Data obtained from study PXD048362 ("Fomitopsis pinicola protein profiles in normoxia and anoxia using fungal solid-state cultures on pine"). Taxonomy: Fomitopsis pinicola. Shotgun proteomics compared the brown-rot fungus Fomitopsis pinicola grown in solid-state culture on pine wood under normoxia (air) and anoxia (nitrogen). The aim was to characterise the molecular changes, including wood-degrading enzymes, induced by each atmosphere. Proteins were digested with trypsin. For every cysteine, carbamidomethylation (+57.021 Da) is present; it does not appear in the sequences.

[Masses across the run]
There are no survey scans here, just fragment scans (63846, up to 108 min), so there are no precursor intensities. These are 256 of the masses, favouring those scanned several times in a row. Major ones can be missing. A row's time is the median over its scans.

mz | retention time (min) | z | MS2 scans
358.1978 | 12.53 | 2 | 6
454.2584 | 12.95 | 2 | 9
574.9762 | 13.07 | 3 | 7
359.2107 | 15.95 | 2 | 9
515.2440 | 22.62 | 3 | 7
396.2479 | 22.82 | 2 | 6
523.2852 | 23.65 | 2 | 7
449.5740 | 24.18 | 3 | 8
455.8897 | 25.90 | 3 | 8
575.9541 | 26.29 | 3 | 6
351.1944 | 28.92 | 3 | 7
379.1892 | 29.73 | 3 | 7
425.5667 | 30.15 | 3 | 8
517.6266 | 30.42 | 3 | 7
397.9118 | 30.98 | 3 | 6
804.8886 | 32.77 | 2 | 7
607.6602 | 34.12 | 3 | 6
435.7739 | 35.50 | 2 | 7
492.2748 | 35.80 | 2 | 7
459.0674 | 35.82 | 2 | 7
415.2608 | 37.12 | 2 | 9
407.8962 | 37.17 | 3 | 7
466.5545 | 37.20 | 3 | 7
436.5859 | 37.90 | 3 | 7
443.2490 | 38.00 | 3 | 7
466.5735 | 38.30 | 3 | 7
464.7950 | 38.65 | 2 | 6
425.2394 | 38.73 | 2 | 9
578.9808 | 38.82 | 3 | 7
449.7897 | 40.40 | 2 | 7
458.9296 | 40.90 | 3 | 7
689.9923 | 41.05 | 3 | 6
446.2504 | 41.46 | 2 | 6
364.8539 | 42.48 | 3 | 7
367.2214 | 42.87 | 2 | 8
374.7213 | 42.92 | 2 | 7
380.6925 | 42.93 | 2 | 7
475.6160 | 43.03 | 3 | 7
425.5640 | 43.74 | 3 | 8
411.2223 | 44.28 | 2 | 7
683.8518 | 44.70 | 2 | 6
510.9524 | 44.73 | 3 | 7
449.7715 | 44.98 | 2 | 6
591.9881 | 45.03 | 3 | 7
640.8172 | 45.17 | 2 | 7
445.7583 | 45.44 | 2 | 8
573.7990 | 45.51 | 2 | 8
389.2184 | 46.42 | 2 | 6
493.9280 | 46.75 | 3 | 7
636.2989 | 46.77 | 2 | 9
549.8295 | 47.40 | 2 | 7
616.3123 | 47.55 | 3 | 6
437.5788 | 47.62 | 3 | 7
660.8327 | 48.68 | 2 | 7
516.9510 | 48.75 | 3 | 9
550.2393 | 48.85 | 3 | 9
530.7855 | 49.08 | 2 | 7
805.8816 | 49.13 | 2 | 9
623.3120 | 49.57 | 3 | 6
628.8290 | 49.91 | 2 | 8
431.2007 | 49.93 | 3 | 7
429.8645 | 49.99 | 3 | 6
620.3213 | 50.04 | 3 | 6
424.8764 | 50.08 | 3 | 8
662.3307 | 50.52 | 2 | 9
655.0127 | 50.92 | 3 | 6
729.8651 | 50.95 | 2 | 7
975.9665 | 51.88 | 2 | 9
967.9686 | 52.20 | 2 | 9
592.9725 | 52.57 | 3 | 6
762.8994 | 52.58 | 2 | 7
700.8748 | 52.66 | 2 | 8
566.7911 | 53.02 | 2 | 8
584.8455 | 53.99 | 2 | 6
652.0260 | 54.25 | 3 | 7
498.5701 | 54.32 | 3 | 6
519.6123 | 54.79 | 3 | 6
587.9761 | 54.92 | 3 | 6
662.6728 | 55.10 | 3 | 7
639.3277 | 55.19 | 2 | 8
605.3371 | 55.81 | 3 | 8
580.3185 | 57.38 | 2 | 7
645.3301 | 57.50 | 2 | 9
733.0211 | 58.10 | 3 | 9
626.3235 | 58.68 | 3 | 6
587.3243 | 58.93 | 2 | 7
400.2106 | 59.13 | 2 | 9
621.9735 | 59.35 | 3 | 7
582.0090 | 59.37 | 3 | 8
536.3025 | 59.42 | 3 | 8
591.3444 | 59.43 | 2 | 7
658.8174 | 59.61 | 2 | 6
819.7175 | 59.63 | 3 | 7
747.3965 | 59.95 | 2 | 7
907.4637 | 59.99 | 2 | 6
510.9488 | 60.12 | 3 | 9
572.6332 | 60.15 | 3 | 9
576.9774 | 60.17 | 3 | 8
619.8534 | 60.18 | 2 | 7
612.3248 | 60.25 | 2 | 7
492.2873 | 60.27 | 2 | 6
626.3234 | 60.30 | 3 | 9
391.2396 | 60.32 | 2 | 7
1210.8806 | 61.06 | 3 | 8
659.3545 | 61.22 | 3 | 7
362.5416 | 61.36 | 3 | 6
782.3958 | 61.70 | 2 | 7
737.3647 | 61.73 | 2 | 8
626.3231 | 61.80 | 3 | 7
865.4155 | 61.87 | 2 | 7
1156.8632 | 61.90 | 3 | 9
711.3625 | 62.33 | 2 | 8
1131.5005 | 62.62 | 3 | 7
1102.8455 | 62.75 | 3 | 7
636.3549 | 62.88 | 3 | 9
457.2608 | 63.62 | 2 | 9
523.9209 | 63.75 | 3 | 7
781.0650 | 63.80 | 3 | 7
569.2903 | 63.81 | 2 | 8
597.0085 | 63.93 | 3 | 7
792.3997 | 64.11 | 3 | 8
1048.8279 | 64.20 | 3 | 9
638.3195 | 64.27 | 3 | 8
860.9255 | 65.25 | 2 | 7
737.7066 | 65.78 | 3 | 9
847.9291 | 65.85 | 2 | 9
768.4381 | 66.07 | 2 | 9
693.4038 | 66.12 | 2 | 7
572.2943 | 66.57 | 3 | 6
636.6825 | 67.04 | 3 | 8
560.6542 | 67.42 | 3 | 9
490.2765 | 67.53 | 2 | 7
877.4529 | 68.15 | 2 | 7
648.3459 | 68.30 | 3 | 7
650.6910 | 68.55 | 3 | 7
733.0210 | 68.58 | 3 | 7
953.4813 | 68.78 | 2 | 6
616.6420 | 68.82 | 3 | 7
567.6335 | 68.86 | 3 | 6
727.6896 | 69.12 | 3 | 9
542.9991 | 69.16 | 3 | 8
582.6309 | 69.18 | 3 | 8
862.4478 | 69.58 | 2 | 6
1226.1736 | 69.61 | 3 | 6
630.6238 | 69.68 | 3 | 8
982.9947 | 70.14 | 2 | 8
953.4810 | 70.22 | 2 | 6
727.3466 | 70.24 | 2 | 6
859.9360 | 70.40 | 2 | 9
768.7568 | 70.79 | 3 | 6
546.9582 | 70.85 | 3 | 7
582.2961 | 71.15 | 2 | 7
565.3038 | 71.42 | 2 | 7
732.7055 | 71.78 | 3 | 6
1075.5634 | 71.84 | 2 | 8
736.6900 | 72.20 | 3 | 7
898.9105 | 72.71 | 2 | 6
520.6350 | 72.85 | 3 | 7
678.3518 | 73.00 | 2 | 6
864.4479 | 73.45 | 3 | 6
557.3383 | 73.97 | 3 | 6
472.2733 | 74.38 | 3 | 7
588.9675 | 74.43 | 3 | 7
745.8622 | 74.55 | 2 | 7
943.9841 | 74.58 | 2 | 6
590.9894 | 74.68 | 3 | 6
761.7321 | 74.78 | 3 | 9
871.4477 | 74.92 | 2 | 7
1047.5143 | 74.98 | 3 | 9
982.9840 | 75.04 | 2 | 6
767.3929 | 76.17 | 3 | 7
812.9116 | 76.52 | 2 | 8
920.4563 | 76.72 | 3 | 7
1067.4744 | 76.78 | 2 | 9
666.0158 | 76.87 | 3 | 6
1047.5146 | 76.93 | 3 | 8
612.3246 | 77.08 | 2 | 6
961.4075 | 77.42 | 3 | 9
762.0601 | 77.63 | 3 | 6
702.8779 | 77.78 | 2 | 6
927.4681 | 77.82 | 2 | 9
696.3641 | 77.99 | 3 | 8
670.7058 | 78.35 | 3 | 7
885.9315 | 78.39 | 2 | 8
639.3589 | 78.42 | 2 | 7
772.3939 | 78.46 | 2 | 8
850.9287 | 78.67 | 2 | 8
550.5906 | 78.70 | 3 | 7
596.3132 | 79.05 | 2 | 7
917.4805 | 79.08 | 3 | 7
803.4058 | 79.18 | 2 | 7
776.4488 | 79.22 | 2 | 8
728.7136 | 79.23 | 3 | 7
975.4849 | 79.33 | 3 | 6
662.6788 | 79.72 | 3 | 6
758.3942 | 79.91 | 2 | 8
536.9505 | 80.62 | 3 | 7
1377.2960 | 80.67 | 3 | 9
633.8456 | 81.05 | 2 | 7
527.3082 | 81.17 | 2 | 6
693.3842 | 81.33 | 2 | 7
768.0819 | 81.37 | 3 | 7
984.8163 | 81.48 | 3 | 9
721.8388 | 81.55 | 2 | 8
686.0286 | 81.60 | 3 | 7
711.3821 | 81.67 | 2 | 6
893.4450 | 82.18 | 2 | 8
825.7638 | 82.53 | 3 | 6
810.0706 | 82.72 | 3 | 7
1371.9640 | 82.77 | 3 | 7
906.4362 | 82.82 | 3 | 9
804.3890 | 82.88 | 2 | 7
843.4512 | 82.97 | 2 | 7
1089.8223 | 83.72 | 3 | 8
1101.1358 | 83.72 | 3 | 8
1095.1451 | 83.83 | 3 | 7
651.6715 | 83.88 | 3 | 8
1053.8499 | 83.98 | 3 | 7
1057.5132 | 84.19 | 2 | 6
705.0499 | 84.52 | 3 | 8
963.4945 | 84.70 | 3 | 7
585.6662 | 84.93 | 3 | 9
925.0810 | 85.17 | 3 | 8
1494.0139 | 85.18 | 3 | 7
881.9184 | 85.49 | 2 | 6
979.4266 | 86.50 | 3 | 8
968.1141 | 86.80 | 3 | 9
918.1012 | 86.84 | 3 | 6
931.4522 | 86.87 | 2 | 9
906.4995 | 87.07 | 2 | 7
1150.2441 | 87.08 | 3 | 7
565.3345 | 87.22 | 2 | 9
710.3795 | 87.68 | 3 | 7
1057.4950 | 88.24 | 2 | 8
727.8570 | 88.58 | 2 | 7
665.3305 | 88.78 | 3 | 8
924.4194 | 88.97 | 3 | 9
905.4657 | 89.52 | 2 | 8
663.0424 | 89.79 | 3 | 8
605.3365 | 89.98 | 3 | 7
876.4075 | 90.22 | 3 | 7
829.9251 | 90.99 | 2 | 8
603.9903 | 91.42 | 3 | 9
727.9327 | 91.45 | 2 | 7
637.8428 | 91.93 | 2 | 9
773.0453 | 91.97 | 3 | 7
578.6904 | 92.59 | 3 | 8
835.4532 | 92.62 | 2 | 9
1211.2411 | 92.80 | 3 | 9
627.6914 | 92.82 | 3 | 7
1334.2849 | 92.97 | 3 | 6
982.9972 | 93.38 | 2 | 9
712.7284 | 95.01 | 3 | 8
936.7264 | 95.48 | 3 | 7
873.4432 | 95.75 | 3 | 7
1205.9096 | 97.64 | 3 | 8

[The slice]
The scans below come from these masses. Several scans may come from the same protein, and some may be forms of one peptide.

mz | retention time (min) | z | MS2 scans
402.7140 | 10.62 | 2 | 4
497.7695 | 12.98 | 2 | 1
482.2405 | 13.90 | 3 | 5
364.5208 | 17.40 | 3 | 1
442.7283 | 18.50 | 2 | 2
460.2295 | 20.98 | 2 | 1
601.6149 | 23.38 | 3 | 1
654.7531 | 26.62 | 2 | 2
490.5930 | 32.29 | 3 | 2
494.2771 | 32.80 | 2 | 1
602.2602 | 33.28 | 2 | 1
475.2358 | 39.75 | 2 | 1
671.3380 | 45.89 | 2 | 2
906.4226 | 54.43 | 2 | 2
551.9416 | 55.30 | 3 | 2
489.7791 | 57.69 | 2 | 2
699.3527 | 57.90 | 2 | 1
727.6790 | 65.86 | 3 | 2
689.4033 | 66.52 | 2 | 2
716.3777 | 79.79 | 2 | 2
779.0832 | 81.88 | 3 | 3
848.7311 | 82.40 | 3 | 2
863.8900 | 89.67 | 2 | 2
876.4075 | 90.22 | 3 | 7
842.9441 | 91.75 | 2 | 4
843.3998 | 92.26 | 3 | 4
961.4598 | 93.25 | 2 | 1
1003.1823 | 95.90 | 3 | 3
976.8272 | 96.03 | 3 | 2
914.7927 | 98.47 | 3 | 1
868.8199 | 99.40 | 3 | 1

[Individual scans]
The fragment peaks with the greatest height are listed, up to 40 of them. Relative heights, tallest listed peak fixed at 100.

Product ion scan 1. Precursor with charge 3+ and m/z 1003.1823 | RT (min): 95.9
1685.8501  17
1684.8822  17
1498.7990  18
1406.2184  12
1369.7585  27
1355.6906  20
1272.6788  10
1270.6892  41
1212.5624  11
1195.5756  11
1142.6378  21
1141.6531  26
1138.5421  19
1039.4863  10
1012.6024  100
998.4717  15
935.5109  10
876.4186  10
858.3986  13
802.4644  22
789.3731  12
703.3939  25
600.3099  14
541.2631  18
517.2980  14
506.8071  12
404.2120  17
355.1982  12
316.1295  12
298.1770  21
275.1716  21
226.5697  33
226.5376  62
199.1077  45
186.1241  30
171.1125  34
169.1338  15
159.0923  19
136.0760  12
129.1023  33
Fragment matches:
mz,ion
129.1023,y1-H2O
136.0760,imm(Y)
159.0923,imm(W)
171.1125,a2
186.1241,int. GK
199.1077,b2
275.1716,y3
298.1770,b3
316.1295,int. WE
355.1982,b4
404.2120,y4
506.8071,y10++
517.2980,y5
541.2631,b6
703.3939,y7
789.3731,b8
802.4644,y8
858.3986,b9-H2O
876.4186,b9
935.5109,y17++
998.4717,b18++
1012.6024,y10
1039.4863,b10
1138.5421,b11
1141.6531,y11
1195.5756,b12
1270.6892,y12
1355.6906,y25++
1369.7585,y13
1498.7990,y14
1684.8822,y15
Likeliest peptide: TPVGGETFSYVGKWEVEEPIVSVIEGAK
Estimated probability: 98%
From: Calnexin (FOMPIDRAFT_1040529, S8FQB4, Fomitopsis schrenkii)

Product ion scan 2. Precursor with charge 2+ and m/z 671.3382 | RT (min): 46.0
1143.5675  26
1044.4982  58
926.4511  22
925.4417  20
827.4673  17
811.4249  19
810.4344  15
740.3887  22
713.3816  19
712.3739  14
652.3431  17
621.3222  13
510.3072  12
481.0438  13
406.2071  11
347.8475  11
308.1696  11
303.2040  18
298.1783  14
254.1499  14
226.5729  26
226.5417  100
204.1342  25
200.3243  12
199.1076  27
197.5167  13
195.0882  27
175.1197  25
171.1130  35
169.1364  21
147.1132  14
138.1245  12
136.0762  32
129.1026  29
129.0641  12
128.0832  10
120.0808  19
Fragment matches:
mz,ion
120.0808,imm(F)
129.1026,y1-H2O
136.0762,imm(Y)
147.1132,y1
171.1130,a2
199.1076,b2
204.1342,y2
254.1499,int. PVG
298.1783,b3
303.2040,y3
1044.4982,y10
1143.5675,y11
Likeliest peptide: TPVGGETFSYVGK
Estimated probability: 90%
From: Calnexin (FOMPIDRAFT_1040529, S8FQB4, Fomitopsis schrenkii)

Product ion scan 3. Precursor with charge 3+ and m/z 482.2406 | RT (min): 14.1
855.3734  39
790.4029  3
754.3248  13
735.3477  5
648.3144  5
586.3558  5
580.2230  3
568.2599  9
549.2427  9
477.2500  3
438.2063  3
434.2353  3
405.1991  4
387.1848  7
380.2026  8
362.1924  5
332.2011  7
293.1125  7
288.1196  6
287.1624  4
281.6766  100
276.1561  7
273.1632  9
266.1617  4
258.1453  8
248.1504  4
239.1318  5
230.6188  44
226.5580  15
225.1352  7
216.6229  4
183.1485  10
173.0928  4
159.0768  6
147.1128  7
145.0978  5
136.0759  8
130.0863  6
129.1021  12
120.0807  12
Fragment matches:
mz,ion
129.1021,y1-H2O
130.0863,y1-NH3
136.0759,imm(Y)
147.1128,y1
159.0768,int. TG
230.6188,b4-NH3++
239.1318,b4++
248.1504,b2-H2O
258.1453,y2-H2O
266.1617,b2
276.1561,y2
287.1624,b5-NH3++
288.1196,int. TGE
293.1125,int. EY
362.1924,b3-H2O
380.2026,b3
387.1848,y3-H2O
405.1991,y3
477.2500,b4
568.2599,y4
754.3248,y6
855.3734,y7
Likeliest peptide: HKNPITGEYEEK
Estimated probability: 99%
From: Calnexin (FOMPIDRAFT_1040529, S8FQB4, Fomitopsis schrenkii)

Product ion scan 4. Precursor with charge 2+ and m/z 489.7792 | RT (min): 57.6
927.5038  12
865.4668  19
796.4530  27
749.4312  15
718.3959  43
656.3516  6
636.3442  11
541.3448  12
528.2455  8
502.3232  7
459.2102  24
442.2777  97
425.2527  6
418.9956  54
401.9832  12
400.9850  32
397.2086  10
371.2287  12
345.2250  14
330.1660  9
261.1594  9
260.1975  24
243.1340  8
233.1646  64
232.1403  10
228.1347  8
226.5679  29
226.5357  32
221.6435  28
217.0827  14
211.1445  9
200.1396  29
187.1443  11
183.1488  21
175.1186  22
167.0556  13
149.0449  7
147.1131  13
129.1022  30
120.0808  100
Fragment matches:
mz,ion
120.0808,imm(F)
129.1022,y1-H2O
147.1131,y1
233.1646,a2
260.1975,y2
261.1594,b2
330.1660,int. SEI
371.2287,y3-H2O
459.2102,int. SEIE
502.3232,y4
718.3959,y6
865.4668,y7
Likeliest peptide: LFSEIEIK
Estimated probability: 98%
From: Calnexin (FOMPIDRAFT_1040529, S8FQB4, Fomitopsis schrenkii)

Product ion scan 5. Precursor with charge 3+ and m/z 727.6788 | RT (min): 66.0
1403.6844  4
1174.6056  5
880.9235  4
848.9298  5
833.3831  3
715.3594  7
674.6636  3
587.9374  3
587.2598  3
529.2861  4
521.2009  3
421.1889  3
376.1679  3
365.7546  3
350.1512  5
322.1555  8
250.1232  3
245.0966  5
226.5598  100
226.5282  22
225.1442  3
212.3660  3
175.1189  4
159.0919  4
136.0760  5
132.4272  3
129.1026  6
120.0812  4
Fragment matches:
mz,ion
136.0760,imm(Y)
159.0919,imm(W)
175.1189,y1
322.1555,a2
350.1512,b2
421.1889,b3
529.2861,y4
715.3594,y6
848.9298,y15-CH4SO++
880.9235,y15++
1174.6056,y10
1403.6844,y12
Likeliest peptide: WYAPM[+15.9949]IDNPAYKGEWAPR
Estimated probability: 90%
From: Calnexin (FOMPIDRAFT_1040529, S8FQB4, Fomitopsis schrenkii)

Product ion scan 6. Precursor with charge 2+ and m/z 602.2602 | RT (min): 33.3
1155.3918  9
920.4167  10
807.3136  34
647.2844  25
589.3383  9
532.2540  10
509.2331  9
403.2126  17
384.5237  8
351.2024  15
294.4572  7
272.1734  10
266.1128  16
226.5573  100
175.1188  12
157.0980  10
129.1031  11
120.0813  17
Fragment matches:
mz,ion
175.1188,y1
266.1128,b3-H2O
403.2126,y3
509.2331,y8++
532.2540,y4
647.2844,y5
807.3136,y6
Likeliest peptide: EGPLCDEPMR
Estimated probability: 99%
From: Calnexin (FOMPIDRAFT_1040529, S8FQB4, Fomitopsis schrenkii)

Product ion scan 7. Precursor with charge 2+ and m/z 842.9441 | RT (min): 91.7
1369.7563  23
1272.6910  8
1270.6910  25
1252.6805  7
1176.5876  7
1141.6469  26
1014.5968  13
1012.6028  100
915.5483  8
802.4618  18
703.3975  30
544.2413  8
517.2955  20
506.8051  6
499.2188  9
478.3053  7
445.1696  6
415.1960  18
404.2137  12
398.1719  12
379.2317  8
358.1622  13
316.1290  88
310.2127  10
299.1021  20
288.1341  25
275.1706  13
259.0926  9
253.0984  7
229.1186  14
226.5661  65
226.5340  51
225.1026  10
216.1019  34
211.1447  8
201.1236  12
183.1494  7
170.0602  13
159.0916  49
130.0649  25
Relative to scan 1, this peptide measures about 1322.65 Da lighter. The peaks in common include that scan's y5, y7, y8, y10, y10++, y11, y12 and y13.
Fragment matches:
mz,ion
159.0916,imm(W)
183.1494,int. PI-CO
201.1236,y2-NH3
211.1447,int. PI
229.1186,int. EV
259.0926,int. EE
275.1706,y3
288.1341,a2
310.2127,int. PIV
316.1290,b2
358.1622,int. EVE
404.2137,y4
415.1960,b3
506.8051,y10++
517.2955,y5
544.2413,b4
703.3975,y7
802.4618,y8
915.5483,y9
1012.6028,y10
1141.6469,y11
1252.6805,y12-H2O
1270.6910,y12
1369.7563,y13
Likeliest peptide: WEVEEPIVSVIEGAK
Estimated probability: 99%
From: Calnexin (FOMPIDRAFT_1040529, S8FQB4, Fomitopsis schrenkii)

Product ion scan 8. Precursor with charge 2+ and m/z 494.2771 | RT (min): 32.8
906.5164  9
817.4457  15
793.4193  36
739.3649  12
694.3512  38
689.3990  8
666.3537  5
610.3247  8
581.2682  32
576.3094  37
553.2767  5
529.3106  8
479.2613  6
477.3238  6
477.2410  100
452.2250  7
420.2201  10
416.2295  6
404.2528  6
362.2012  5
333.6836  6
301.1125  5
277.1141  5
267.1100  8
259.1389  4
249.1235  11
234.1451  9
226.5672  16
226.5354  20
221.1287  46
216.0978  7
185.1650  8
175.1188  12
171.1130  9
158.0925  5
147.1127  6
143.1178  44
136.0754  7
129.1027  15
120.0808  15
Fragment matches:
mz,ion
129.1027,y1-H2O
143.1178,a2
147.1127,y1
171.1130,b2
234.1451,y2
404.2528,y4
817.4457,y8
Likeliest peptide: GLGDQIAVSK
Estimated probability: 70%
From: Calnexin (FOMPIDRAFT_1040529, S8FQB4, Fomitopsis schrenkii), if the peptide is right
Likely co-fragmented peptide: SQVHEIVLVGGSTR/3 at m/z 494.61, with y1 175.1188, b2 216.0978, y4 420.2201, b4 452.2250, y5 477.2410, y6 576.3094, b5 581.2682, y7 689.3990, b6 694.3512, b7 793.4193

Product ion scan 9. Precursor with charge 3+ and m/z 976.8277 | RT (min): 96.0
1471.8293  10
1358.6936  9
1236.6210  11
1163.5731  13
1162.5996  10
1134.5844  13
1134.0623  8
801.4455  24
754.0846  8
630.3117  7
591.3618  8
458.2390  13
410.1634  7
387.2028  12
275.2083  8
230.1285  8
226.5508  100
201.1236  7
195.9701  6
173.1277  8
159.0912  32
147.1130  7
Fragment matches:
mz,ion
147.1130,y1
159.0912,imm(W)
173.1277,a2
201.1236,b2
275.2083,y2
387.2028,b3
458.2390,b4
801.4455,y7
1134.0623,y21++
1162.5996,y22++
Likeliest peptide: SIWAFGPDDSGPNILLDDTLPSQVDKK
Estimated probability: 90%
From: Calnexin (FOMPIDRAFT_1040529, S8FQB4, Fomitopsis schrenkii)

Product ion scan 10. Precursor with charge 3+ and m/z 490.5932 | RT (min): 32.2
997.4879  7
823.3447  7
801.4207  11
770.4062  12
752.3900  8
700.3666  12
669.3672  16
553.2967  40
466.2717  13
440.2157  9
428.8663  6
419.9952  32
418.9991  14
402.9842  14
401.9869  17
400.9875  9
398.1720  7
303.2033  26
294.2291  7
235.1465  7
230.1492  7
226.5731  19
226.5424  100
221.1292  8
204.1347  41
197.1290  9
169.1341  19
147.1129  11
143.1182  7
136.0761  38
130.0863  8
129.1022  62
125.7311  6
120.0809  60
Against scan 2, this peptide measures about 128.10 Da heavier. Recurring here: scan 2's y1, y2 and y3.
Fragment matches:
mz,ion
120.0809,imm(F)
129.1022,y1-H2O
130.0863,y1-NH3
136.0761,imm(Y)
147.1129,y1
169.1341,int. PV-CO
197.1290,int. PV
204.1347,y2
230.1492,b2
303.2033,y3
398.1720,int. FSY
440.2157,int. PVGGE
466.2717,y4
553.2967,y5
669.3672,b7
700.3666,y6
752.3900,b8-H2O
770.4062,b8
801.4207,y7
Likeliest peptide: KTPVGGETFSYVGK
Estimated probability: 99%
From: Calnexin (FOMPIDRAFT_1040529, S8FQB4, Fomitopsis schrenkii)

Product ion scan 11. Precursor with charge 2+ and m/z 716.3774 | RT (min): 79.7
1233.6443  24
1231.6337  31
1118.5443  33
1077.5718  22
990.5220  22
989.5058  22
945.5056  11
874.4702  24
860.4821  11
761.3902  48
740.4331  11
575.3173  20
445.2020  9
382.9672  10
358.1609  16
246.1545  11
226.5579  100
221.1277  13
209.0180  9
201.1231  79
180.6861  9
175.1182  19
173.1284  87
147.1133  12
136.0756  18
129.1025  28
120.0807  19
Fragment matches:
mz,ion
173.1284,a2
175.1182,y1
201.1231,b2
246.1545,y2
358.1609,int. IED
445.2020,y4-NH3
575.3173,y5
761.3902,y6
874.4702,y7
989.5058,y8
1118.5443,y9
1231.6337,y10
Likeliest peptide: TVIEDIWISEAR
Estimated probability: 99%
From: Calnexin (FOMPIDRAFT_1040529, S8FQB4, Fomitopsis schrenkii)

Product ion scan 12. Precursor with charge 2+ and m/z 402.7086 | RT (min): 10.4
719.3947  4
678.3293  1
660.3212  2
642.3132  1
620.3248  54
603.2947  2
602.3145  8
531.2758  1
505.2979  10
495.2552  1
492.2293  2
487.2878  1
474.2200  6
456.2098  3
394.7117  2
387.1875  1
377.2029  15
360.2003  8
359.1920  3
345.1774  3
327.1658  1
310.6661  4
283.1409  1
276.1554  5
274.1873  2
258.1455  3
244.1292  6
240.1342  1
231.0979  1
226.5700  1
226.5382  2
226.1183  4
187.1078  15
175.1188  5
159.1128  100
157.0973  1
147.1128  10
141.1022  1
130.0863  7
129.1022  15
Fragment matches:
mz,ion
129.1022,y1-H2O
130.0863,y1-NH3
147.1128,y1
159.1128,a2
187.1078,b2
258.1455,y2-H2O
276.1554,y2
359.1920,y7++
531.2758,y5
Likeliest peptide: SVSSPAEK
Estimated probability: 75%
From: Cation/H+ exchanger transmembrane domain-containing protein (FOMPIDRAFT_1039713, S8EQU5, Fomitopsis schrenkii), if the peptide is right

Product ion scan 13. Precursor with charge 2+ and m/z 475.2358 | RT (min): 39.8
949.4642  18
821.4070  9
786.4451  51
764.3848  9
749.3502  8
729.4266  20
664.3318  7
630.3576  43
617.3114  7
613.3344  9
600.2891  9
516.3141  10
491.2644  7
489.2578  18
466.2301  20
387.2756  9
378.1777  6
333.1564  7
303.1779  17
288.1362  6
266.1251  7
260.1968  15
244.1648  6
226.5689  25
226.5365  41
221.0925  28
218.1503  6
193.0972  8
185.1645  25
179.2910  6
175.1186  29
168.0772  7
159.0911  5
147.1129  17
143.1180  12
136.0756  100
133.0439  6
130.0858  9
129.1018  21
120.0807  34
Fragment matches:
mz,ion
120.0807,imm(F)
159.0911,imm(W)
168.0772,b2-H2O
175.1186,y1
303.1779,y3
333.1564,b3
466.2301,precursor-H2O++
489.2578,y4
600.2891,y5-NH3
617.3114,y5
764.3848,y6
821.4070,y7
949.4642,precursor
Likeliest peptide: QGFQWGAR
Estimated probability: 99%
From: Calnexin (FOMPIDRAFT_1040529, S8FQB4, Fomitopsis schrenkii)

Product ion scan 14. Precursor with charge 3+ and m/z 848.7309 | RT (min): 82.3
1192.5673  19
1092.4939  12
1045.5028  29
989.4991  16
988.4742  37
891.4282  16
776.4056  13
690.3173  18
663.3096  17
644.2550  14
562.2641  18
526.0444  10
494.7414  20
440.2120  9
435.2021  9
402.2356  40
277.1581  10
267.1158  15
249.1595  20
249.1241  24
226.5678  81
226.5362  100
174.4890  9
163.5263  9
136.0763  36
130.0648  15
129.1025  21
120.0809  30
Fragment matches:
mz,ion
120.0809,imm(F)
129.1025,y1-H2O
249.1241,a2
402.2356,y4
494.7414,y9++
562.2641,y5
663.3096,y6
690.3173,b6-H2O
776.4056,y7
891.4282,y8
988.4742,y9
1045.5028,y10
1092.4939,b9
1192.5673,y11
Likeliest peptide: EFSDKTPWTIM[+15.9949]FGPDLTCPGTK
Estimated probability: 90%
From: Calnexin (FOMPIDRAFT_1040529, S8FQB4, Fomitopsis schrenkii)

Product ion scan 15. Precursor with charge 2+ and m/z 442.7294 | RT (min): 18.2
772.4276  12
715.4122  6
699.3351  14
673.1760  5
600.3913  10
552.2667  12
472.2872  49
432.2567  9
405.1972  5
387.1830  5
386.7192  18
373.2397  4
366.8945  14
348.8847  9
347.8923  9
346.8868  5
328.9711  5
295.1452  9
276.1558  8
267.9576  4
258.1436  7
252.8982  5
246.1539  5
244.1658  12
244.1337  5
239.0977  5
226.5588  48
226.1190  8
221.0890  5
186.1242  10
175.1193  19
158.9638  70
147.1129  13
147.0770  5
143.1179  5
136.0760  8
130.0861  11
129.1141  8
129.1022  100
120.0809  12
Fragment matches:
mz,ion
120.0809,imm(F)
129.1022,y1-H2O
130.0861,y1-NH3
147.1129,y1
186.1242,b2
258.1436,y2-H2O
276.1558,y2
405.1972,y3
552.2667,y4
699.3351,y5
Likeliest peptide: GKFFEEK
Estimated probability: 99%
From: Calnexin (FOMPIDRAFT_1040529, S8FQB4, Fomitopsis schrenkii)

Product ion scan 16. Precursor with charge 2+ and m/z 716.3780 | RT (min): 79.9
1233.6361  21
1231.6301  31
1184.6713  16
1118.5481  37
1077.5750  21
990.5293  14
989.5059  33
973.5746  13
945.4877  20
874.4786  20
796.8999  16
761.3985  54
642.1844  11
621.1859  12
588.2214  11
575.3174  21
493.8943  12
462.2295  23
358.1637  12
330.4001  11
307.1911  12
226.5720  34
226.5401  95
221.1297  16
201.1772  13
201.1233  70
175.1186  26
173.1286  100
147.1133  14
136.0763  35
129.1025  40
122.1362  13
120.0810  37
The same precursor as scan 11 and at about the same time. Recurring here: that scan's b2, y1, y5, y6, y7, y8, y9 and y10.
Fragment matches:
mz,ion
173.1286,a2
175.1186,y1
201.1233,b2
358.1637,int. IED
462.2295,y4
575.3174,y5
761.3985,y6
874.4786,y7
989.5059,y8
1118.5481,y9
1231.6301,y10
Likeliest peptide: TVIEDIWISEAR
Estimated probability: 99%
From: Calnexin (FOMPIDRAFT_1040529, S8FQB4, Fomitopsis schrenkii)

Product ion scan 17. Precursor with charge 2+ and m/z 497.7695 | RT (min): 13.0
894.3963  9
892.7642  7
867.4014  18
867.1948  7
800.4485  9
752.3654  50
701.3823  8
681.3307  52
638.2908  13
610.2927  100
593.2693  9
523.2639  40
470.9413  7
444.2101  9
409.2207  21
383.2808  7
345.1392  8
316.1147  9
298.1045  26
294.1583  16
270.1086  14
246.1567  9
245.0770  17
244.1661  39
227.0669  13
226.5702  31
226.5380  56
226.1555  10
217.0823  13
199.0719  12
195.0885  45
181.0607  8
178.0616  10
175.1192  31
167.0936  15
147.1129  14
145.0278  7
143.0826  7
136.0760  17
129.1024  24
Fragment matches:
mz,ion
129.1024,y1-H2O
147.1129,y1
167.0936,a2
195.0885,b2
226.1555,y2-H2O
244.1661,y2
294.1583,b3
345.1392,int. TQD
444.2101,int. VTQD
523.2639,b5
638.2908,b6
701.3823,y6
800.4485,y7
Likeliest peptide: GHVTQDIPK
Estimated probability: 99%
From: Calnexin (FOMPIDRAFT_1040529, S8FQB4, Fomitopsis schrenkii)
Likely co-fragmented peptide: EDAASNYAR/2 at m/z 498.72, with y1 175.1192, b2 245.0770, y2 246.1567, b3 316.1147, y3 409.2207, y5 610.2927, y6 681.3307, y7 752.3654, y8 867.4014

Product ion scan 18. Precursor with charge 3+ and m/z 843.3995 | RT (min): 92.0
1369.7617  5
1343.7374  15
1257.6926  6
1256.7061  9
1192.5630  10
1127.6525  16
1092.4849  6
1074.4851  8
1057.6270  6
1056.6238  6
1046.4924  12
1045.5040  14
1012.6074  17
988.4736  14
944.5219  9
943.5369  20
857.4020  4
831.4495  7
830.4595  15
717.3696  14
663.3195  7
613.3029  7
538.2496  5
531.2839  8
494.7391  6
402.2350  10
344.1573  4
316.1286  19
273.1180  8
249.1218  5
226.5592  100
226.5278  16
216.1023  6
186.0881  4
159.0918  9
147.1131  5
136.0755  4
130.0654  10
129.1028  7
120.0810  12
Compared with scan 14, this peptide measures about 15.99 Da lighter. Shared peaks include that scan's b9, y4, y6, y9, y9++, y10 and y11.
Fragment matches:
mz,ion
120.0810,imm(F)
129.1028,y1-H2O
147.1131,y1
159.0918,imm(W)
249.1218,a2
273.1180,y5-NH3++
402.2350,y4
494.7391,y9++
538.2496,b9-NH3++
663.3195,y6
988.4736,y9
1045.5040,y10
1074.4851,b9-H2O
1092.4849,b9
1192.5630,y11
Likeliest peptide: EFSDKTPWTIMFGPDLTCPGTK
Estimated probability: 90%
From: Calnexin (FOMPIDRAFT_1040529, S8FQB4, Fomitopsis schrenkii)
Likely co-fragmented peptide: SANASEALLLWNELR/2 at m/z 843.95, with b4 344.1573, y4 531.2839, y5 717.3696, y7 943.5369, y8 1056.6238, y9 1127.6525, y10 1256.7061, y11 1343.7374

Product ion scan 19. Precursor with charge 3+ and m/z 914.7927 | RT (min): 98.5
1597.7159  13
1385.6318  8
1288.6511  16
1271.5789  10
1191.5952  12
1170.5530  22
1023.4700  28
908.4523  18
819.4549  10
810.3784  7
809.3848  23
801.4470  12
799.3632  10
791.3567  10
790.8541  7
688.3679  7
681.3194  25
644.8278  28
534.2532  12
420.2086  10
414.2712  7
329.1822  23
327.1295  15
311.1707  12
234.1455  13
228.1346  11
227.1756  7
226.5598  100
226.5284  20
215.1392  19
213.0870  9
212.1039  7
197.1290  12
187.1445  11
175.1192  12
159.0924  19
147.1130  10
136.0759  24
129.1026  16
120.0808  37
Fragment matches:
mz,ion
120.0808,imm(F)
129.1026,y1-H2O
136.0759,imm(Y)
147.1130,y1
187.1445,a2
197.1290,b2-H2O
212.1039,int. NP
213.0870,int. PD
215.1392,b2
227.1756,int. LI
228.1346,int. NL
234.1455,y2
311.1707,b3-H2O
327.1295,int. NPD
329.1822,b3
420.2086,y4
534.2532,y5
681.3194,y6
688.3679,b6-H2O
790.8541,y14-NH3++
791.3567,y14-NH3++ iso1
799.3632,y14++
801.4470,b7-H2O
809.3848,y7
819.4549,b7
908.4523,y8
1023.4700,y9
1170.5530,y10
1271.5789,y11
1385.6318,y12
1597.7159,y14
Likeliest peptide: LTNLYTLIVNPDNTFDVQFNGESK
Estimated probability: 99%
From: Calnexin (FOMPIDRAFT_1040529, S8FQB4, Fomitopsis schrenkii)

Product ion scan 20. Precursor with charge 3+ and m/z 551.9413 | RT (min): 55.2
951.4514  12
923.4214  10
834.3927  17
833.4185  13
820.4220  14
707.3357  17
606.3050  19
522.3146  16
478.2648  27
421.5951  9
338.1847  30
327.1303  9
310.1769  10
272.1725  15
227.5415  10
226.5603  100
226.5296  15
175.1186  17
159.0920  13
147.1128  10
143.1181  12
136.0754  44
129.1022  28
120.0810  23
Fragment matches:
mz,ion
129.1022,y1-H2O
136.0754,imm(Y)
147.1128,y1
159.0920,imm(W)
310.1769,y2
327.1303,int. DNP
478.2648,y4
606.3050,b5
707.3357,y6
820.4220,y7
834.3927,b7
951.4514,y8
Likeliest peptide: GKWYAPMIDNPAYK
Estimated probability: 99%
From: Calnexin (FOMPIDRAFT_1040529, S8FQB4, Fomitopsis schrenkii)

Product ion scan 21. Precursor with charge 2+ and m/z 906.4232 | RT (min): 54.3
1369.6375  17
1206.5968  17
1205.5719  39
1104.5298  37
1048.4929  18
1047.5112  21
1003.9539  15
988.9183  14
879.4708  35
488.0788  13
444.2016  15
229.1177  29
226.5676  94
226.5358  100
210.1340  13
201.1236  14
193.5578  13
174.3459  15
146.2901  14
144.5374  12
Fragment matches:
mz,ion
201.1236,a2
229.1177,b2
444.2016,b4
1047.5112,y9
1104.5298,y10
1205.5719,y11
Likeliest peptide: VENTYTGPMSDELVEK
Estimated probability: 90%
From: Calnexin (FOMPIDRAFT_1040529, S8FQB4, Fomitopsis schrenkii)

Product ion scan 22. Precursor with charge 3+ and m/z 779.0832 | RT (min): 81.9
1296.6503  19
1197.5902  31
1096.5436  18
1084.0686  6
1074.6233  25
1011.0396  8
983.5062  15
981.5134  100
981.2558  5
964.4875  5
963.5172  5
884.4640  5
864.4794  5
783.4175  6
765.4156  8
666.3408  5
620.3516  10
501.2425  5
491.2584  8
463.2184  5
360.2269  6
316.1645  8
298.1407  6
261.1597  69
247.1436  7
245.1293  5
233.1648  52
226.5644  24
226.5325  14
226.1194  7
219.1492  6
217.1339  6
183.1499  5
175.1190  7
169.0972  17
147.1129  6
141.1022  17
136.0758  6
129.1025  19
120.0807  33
Fragment matches:
mz,ion
120.0807,imm(F)
129.1025,y1-H2O
136.0758,imm(Y)
141.1022,a2
147.1129,y1
169.0972,b2
316.1645,b3
501.2425,b5
666.3408,y5
765.4156,y6
864.4794,y7
1074.6233,y9
1084.0686,y19++
Likeliest peptide: APFANAIDFADKPLVVQYEVK
Estimated probability: 90%
From: Calnexin (FOMPIDRAFT_1040529, S8FQB4, Fomitopsis schrenkii)

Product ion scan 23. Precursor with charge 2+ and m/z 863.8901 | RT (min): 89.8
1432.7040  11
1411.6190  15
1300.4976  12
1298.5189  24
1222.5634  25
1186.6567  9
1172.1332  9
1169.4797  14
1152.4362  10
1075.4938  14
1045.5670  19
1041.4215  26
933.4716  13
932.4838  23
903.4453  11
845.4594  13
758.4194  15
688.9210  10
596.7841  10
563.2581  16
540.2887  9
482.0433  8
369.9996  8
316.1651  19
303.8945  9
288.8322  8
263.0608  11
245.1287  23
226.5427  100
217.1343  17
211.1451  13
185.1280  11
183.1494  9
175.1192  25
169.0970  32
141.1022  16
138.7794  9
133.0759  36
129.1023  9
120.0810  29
Fragment matches:
mz,ion
120.0810,imm(F)
141.1022,a2
169.0970,b2
175.1192,y1
316.1651,b3
540.2887,b5-H2O
563.2581,y4
1041.4215,y8
1169.4797,y9
1298.5189,y10
1411.6190,y11
Likeliest peptide: APFLEQFTDDWSDR
Estimated probability: 99%
From: Calnexin (FOMPIDRAFT_1040529, S8FQB4, Fomitopsis schrenkii)

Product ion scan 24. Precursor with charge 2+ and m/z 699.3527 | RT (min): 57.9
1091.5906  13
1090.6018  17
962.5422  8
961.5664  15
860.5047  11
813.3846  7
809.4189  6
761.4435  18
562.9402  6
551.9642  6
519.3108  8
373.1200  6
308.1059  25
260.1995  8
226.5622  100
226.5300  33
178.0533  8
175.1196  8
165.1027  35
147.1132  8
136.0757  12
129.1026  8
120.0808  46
Fragment matches:
mz,ion
120.0808,imm(F)
129.1026,y1-H2O
147.1132,y1
260.1995,y2
308.1059,b2
519.3108,y5
761.4435,y7
860.5047,y8
961.5664,y9
1090.6018,y10
Likeliest peptide: FCETVLETSALK
Estimated probability: 99%
From: Calnexin (FOMPIDRAFT_1040529, S8FQB4, Fomitopsis schrenkii)

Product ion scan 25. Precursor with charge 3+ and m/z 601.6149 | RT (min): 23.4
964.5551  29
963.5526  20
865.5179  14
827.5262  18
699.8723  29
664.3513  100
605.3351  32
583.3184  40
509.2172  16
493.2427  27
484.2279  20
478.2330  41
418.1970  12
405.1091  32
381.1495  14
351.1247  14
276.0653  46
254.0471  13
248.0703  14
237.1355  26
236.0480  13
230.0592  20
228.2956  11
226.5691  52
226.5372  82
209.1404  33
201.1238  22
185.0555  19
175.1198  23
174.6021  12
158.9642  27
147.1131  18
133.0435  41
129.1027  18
Fragment matches:
mz,ion
129.1027,y1-H2O
133.0435,a1
147.1131,y1
248.0703,a2
276.0653,b2
405.1091,b3
664.3513,y11++
699.8723,y12++
827.5262,y6
Likeliest peptide: CDEAPGCGEWKRPLK
Estimated probability: 90%
From: Calnexin (FOMPIDRAFT_1040529, S8FQB4, Fomitopsis schrenkii)

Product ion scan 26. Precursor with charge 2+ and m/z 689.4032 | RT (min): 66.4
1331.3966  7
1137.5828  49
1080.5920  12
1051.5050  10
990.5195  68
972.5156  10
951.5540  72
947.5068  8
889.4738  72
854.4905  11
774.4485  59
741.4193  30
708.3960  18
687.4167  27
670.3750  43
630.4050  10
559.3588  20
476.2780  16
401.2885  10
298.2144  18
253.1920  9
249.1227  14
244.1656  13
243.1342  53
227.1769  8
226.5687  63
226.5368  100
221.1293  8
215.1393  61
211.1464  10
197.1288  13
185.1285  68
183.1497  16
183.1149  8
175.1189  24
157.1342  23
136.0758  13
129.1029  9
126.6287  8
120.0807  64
Fragment matches:
mz,ion
129.1029,y1-H2O
157.1342,a2
185.1285,b2
244.1656,y2
298.2144,b3
476.2780,y9++
670.3750,y6
741.4193,y7
854.4905,y8
951.5540,y9
1080.5920,y10
Likeliest peptide: IAIEPIAPSELPK
Estimated probability: 99%
From: Calnexin (FOMPIDRAFT_1040529, S8FQB4, Fomitopsis schrenkii)
Likely co-fragmented peptide: ELFTDSGAGTLIR/2 at m/z 690.36, with y1 175.1189, b2 243.1342, y3 401.2885, y5 559.3588, y7 687.4167, y8 774.4485, y9 889.4738, y10 990.5195, y11 1137.5828

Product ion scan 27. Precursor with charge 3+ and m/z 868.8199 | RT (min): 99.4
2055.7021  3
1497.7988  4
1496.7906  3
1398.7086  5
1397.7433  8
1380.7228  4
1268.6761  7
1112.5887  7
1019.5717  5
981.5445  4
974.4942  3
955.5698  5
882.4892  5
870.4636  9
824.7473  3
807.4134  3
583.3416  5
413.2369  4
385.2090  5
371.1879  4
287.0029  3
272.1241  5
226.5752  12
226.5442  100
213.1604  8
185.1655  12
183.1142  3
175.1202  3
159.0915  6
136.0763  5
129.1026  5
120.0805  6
Fragment matches:
mz,ion
175.1202,y1
185.1655,a2
213.1604,b2
272.1241,int. VDG
385.2090,b4
413.2369,int. VVDV
583.3416,b6
882.4892,y7
981.5445,y8
1112.5887,y9
1268.6761,y11
1397.7433,y12
1496.7906,y13
1497.7988,y13 iso1
Likeliest peptide: LVDGVVLVVDVVEGVMVNTEHIIR
Estimated probability: 90%
From: Calnexin (FOMPIDRAFT_1040529, S8FQB4, Fomitopsis schrenkii)

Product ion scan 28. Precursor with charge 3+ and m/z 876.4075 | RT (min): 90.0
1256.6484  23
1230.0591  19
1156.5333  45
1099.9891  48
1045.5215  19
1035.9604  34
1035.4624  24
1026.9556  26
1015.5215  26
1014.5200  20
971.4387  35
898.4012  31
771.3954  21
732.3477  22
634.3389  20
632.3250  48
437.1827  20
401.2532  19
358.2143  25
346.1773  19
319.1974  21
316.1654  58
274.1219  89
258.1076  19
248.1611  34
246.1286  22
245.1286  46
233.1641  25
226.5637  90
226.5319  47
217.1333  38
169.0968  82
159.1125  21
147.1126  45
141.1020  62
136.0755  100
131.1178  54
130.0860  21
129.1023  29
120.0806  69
Fragment matches:
mz,ion
120.0806,imm(F)
129.1023,y1-H2O
130.0860,y1-NH3
141.1020,a2
147.1126,y1
169.0968,b2
217.1333,int. PF-CO
245.1286,int. PF
248.1611,y2
258.1076,int. EQ
316.1654,b3
319.1974,y3
358.2143,int. PFL
632.3250,y6
732.3477,y12++
971.4387,y16++
1026.9556,y17-NH3++
1035.4624,y17++
1035.9604,y17++ iso1
1099.9891,y18++
1156.5333,y19++
1230.0591,y20++
Likeliest peptide: APFLEQFTDDWSDRWTPSEATK
Estimated probability: 90%
From: Calnexin (FOMPIDRAFT_1040529, S8FQB4, Fomitopsis schrenkii)
Likely co-fragmented peptide: LCYVALDFEQELQTAAHSSALEK/3 at m/z 875.10, with b2 274.1219, b3 437.1827, y6 634.3389, y7 771.3954, y10 1014.5200

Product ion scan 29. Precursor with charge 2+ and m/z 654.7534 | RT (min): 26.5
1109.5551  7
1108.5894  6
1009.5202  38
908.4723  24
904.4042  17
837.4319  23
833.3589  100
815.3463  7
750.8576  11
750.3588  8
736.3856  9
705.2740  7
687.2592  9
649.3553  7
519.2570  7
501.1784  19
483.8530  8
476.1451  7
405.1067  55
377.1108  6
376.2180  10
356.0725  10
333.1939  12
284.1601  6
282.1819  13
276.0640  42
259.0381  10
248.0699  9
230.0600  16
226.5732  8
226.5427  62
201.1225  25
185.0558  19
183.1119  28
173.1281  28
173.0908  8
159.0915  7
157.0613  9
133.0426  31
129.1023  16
Against scan 25, this peptide measures about 494.33 Da lighter. The peaks in common include scan 25's b2 and b3. Shifted by that mass: that scan's y6 to 333.1939 (y2 here).
Fragment matches:
mz,ion
129.1023,y1-H2O
133.0426,a1
159.0915,imm(W)
248.0699,a2
276.0640,b2
333.1939,y2
377.1108,a3
405.1067,b3
476.1451,b4
501.1784,int. PGCGE
519.2570,y4
687.2592,int. PGCGEW
815.3463,y7-H2O
833.3589,y7
904.4042,y8
Likeliest peptide: CDEAPGCGEWK
Estimated probability: 99%
From: Calnexin (FOMPIDRAFT_1040529, S8FQB4, Fomitopsis schrenkii)

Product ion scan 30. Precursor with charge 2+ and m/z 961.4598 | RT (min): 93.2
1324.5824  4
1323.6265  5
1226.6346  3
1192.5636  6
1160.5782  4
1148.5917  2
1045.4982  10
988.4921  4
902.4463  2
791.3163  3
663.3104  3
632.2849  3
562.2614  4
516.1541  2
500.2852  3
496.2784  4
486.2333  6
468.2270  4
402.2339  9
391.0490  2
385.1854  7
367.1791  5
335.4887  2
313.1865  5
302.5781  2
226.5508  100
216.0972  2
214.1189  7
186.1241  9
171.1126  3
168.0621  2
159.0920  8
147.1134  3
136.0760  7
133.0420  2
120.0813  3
Relative to scan 18, this peptide measures about 606.27 Da lighter. The peaks in common include scan 18's y1, y4, y6, y10 and y11.
Fragment matches:
mz,ion
120.0813,imm(F)
133.0420,imm(C(cam))
147.1134,y1
159.0920,imm(W)
171.1126,a2
367.1791,b3-H2O
385.1854,b3
402.2339,y4
468.2270,b4-H2O
486.2333,b4
562.2614,y5
663.3104,y6
1045.4982,y10
1192.5636,y11
Likeliest peptide: TPWTIMFGPDLTCPGTK
Estimated probability: 99%
From: Calnexin (FOMPIDRAFT_1040529, S8FQB4, Fomitopsis schrenkii)

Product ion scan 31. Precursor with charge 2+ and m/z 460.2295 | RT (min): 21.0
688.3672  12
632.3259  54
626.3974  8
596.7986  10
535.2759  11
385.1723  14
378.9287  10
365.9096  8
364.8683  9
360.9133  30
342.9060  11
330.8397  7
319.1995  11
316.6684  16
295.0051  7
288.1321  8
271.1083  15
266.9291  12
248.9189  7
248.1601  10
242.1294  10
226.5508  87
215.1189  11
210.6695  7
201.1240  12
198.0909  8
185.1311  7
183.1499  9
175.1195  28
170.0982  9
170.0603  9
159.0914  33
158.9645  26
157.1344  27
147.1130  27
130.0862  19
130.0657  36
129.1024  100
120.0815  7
Compared with scan 28, this peptide measures about 1707.76 Da lighter. The peaks in common include that scan's y1, y2, y3 and y6.
Fragment matches:
mz,ion
129.1024,y1-H2O
130.0862,y1-NH3
147.1130,y1
159.0914,imm(W)
248.1601,y2
288.1321,b2
316.6684,y6++
319.1995,y3
385.1723,int. PSEA
535.2759,y5
632.3259,y6
Likeliest peptide: WTPSEATK
Estimated probability: 99%
From: Calnexin (FOMPIDRAFT_1040529, S8FQB4, Fomitopsis schrenkii)

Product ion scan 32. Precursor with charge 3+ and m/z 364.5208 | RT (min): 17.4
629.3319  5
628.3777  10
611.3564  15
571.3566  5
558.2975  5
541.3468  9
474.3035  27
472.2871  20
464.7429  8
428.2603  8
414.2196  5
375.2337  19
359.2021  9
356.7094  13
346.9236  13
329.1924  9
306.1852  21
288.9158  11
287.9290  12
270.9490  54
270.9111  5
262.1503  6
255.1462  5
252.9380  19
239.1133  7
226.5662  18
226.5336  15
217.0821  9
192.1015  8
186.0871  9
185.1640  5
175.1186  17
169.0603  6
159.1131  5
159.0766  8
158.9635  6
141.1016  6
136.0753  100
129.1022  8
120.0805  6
Fragment matches:
mz,ion
136.0753,imm(Y)
175.1186,y1
217.0821,int. TD
239.1133,int. TH
262.1503,y2
306.1852,y5++
356.7094,y6++
375.2337,y3
414.2196,y7++
464.7429,y8++
474.3035,y4
611.3564,y5
Likeliest peptide: YTDTHVLSR
Estimated probability: 99%
From: Calnexin (FOMPIDRAFT_1040529, S8FQB4, Fomitopsis schrenkii)
Likely co-fragmented peptide: TGVISPR/2 at m/z 365.22, with b2 159.0766, y3 359.2021, y4 472.2871, y5 571.3566, y6 628.3777

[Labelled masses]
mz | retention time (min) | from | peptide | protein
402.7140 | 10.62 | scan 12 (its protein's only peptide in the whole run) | SVSSPAEK (uncertain) | Cation/H+ exchanger transmembrane domain-containing protein (S8EQU5), if the peptide is right (rests on one peptide)
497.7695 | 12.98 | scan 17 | GHVTQDIPK | Calnexin (S8FQB4)
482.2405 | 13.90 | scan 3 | HKNPITGEYEEK | Calnexin (S8FQB4)
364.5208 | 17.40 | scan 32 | YTDTHVLSR | Calnexin (S8FQB4)
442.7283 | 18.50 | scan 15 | GKFFEEK | Calnexin (S8FQB4)
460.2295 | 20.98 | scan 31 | WTPSEATK | Calnexin (S8FQB4)
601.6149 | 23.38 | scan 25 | CDEAPGCGEWKRPLK | Calnexin (S8FQB4)
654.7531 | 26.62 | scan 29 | CDEAPGCGEWK | Calnexin (S8FQB4)
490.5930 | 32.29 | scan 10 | KTPVGGETFSYVGK | Calnexin (S8FQB4)
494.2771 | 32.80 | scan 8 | GLGDQIAVSK (uncertain) | Calnexin (S8FQB4), if the peptide is right
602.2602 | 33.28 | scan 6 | EGPLCDEPMR | Calnexin (S8FQB4)
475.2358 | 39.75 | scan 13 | QGFQWGAR | Calnexin (S8FQB4)
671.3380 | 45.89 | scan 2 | TPVGGETFSYVGK | Calnexin (S8FQB4)
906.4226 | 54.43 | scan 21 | VENTYTGPMSDELVEK | Calnexin (S8FQB4)
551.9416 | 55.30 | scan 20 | GKWYAPMIDNPAYK | Calnexin (S8FQB4)
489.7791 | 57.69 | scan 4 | LFSEIEIK | Calnexin (S8FQB4)
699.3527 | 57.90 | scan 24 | FCETVLETSALK | Calnexin (S8FQB4)
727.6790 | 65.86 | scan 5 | WYAPM[+15.9949]IDNPAYKGEWAPR | Calnexin (S8FQB4)
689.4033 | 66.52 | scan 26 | IAIEPIAPSELPK | Calnexin (S8FQB4)
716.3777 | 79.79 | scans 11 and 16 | TVIEDIWISEAR | Calnexin (S8FQB4)
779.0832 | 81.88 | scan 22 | APFANAIDFADKPLVVQYEVK | Calnexin (S8FQB4)
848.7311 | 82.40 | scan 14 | EFSDKTPWTIM[+15.9949]FGPDLTCPGTK | Calnexin (S8FQB4)
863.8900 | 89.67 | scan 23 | APFLEQFTDDWSDR | Calnexin (S8FQB4)
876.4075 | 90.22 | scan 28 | APFLEQFTDDWSDRWTPSEATK | Calnexin (S8FQB4)
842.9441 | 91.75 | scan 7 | WEVEEPIVSVIEGAK | Calnexin (S8FQB4)
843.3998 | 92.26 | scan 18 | EFSDKTPWTIMFGPDLTCPGTK | Calnexin (S8FQB4)
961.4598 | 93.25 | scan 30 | TPWTIMFGPDLTCPGTK | Calnexin (S8FQB4)
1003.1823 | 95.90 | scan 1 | TPVGGETFSYVGKWEVEEPIVSVIEGAK | Calnexin (S8FQB4)
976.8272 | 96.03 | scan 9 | SIWAFGPDDSGPNILLDDTLPSQVDKK | Calnexin (S8FQB4)
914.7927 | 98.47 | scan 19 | LTNLYTLIVNPDNTFDVQFNGESK | Calnexin (S8FQB4)
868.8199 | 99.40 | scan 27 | LVDGVVLVVDVVEGVMVNTEHIIR | Calnexin (S8FQB4)

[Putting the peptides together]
- Scans 1, 2, 3, 4, 5, 6, 7, 9, 10, 11, 13, 14, 15, 16, 17, 18, 19, 20, 21, 22, 23, 24, 25, 26, 27, 28, 29, 30, 31 and 32: 28 peptides of Calnexin (FOMPIDRAFT_1040529, S8FQB4, Fomitopsis schrenkii). These scans cover residues 181-189, 235-258, 463-478, 539-550, 604-616, 661-668, 676-687, 729-735, 745-771, 782-799, 869-877, 1014-1064, 1079-1099, 1124-1145, 1152-1163, 1176-1199, 1302-1316 and 1323-1342 of its 1528 residues. Scan 8 may belong here too.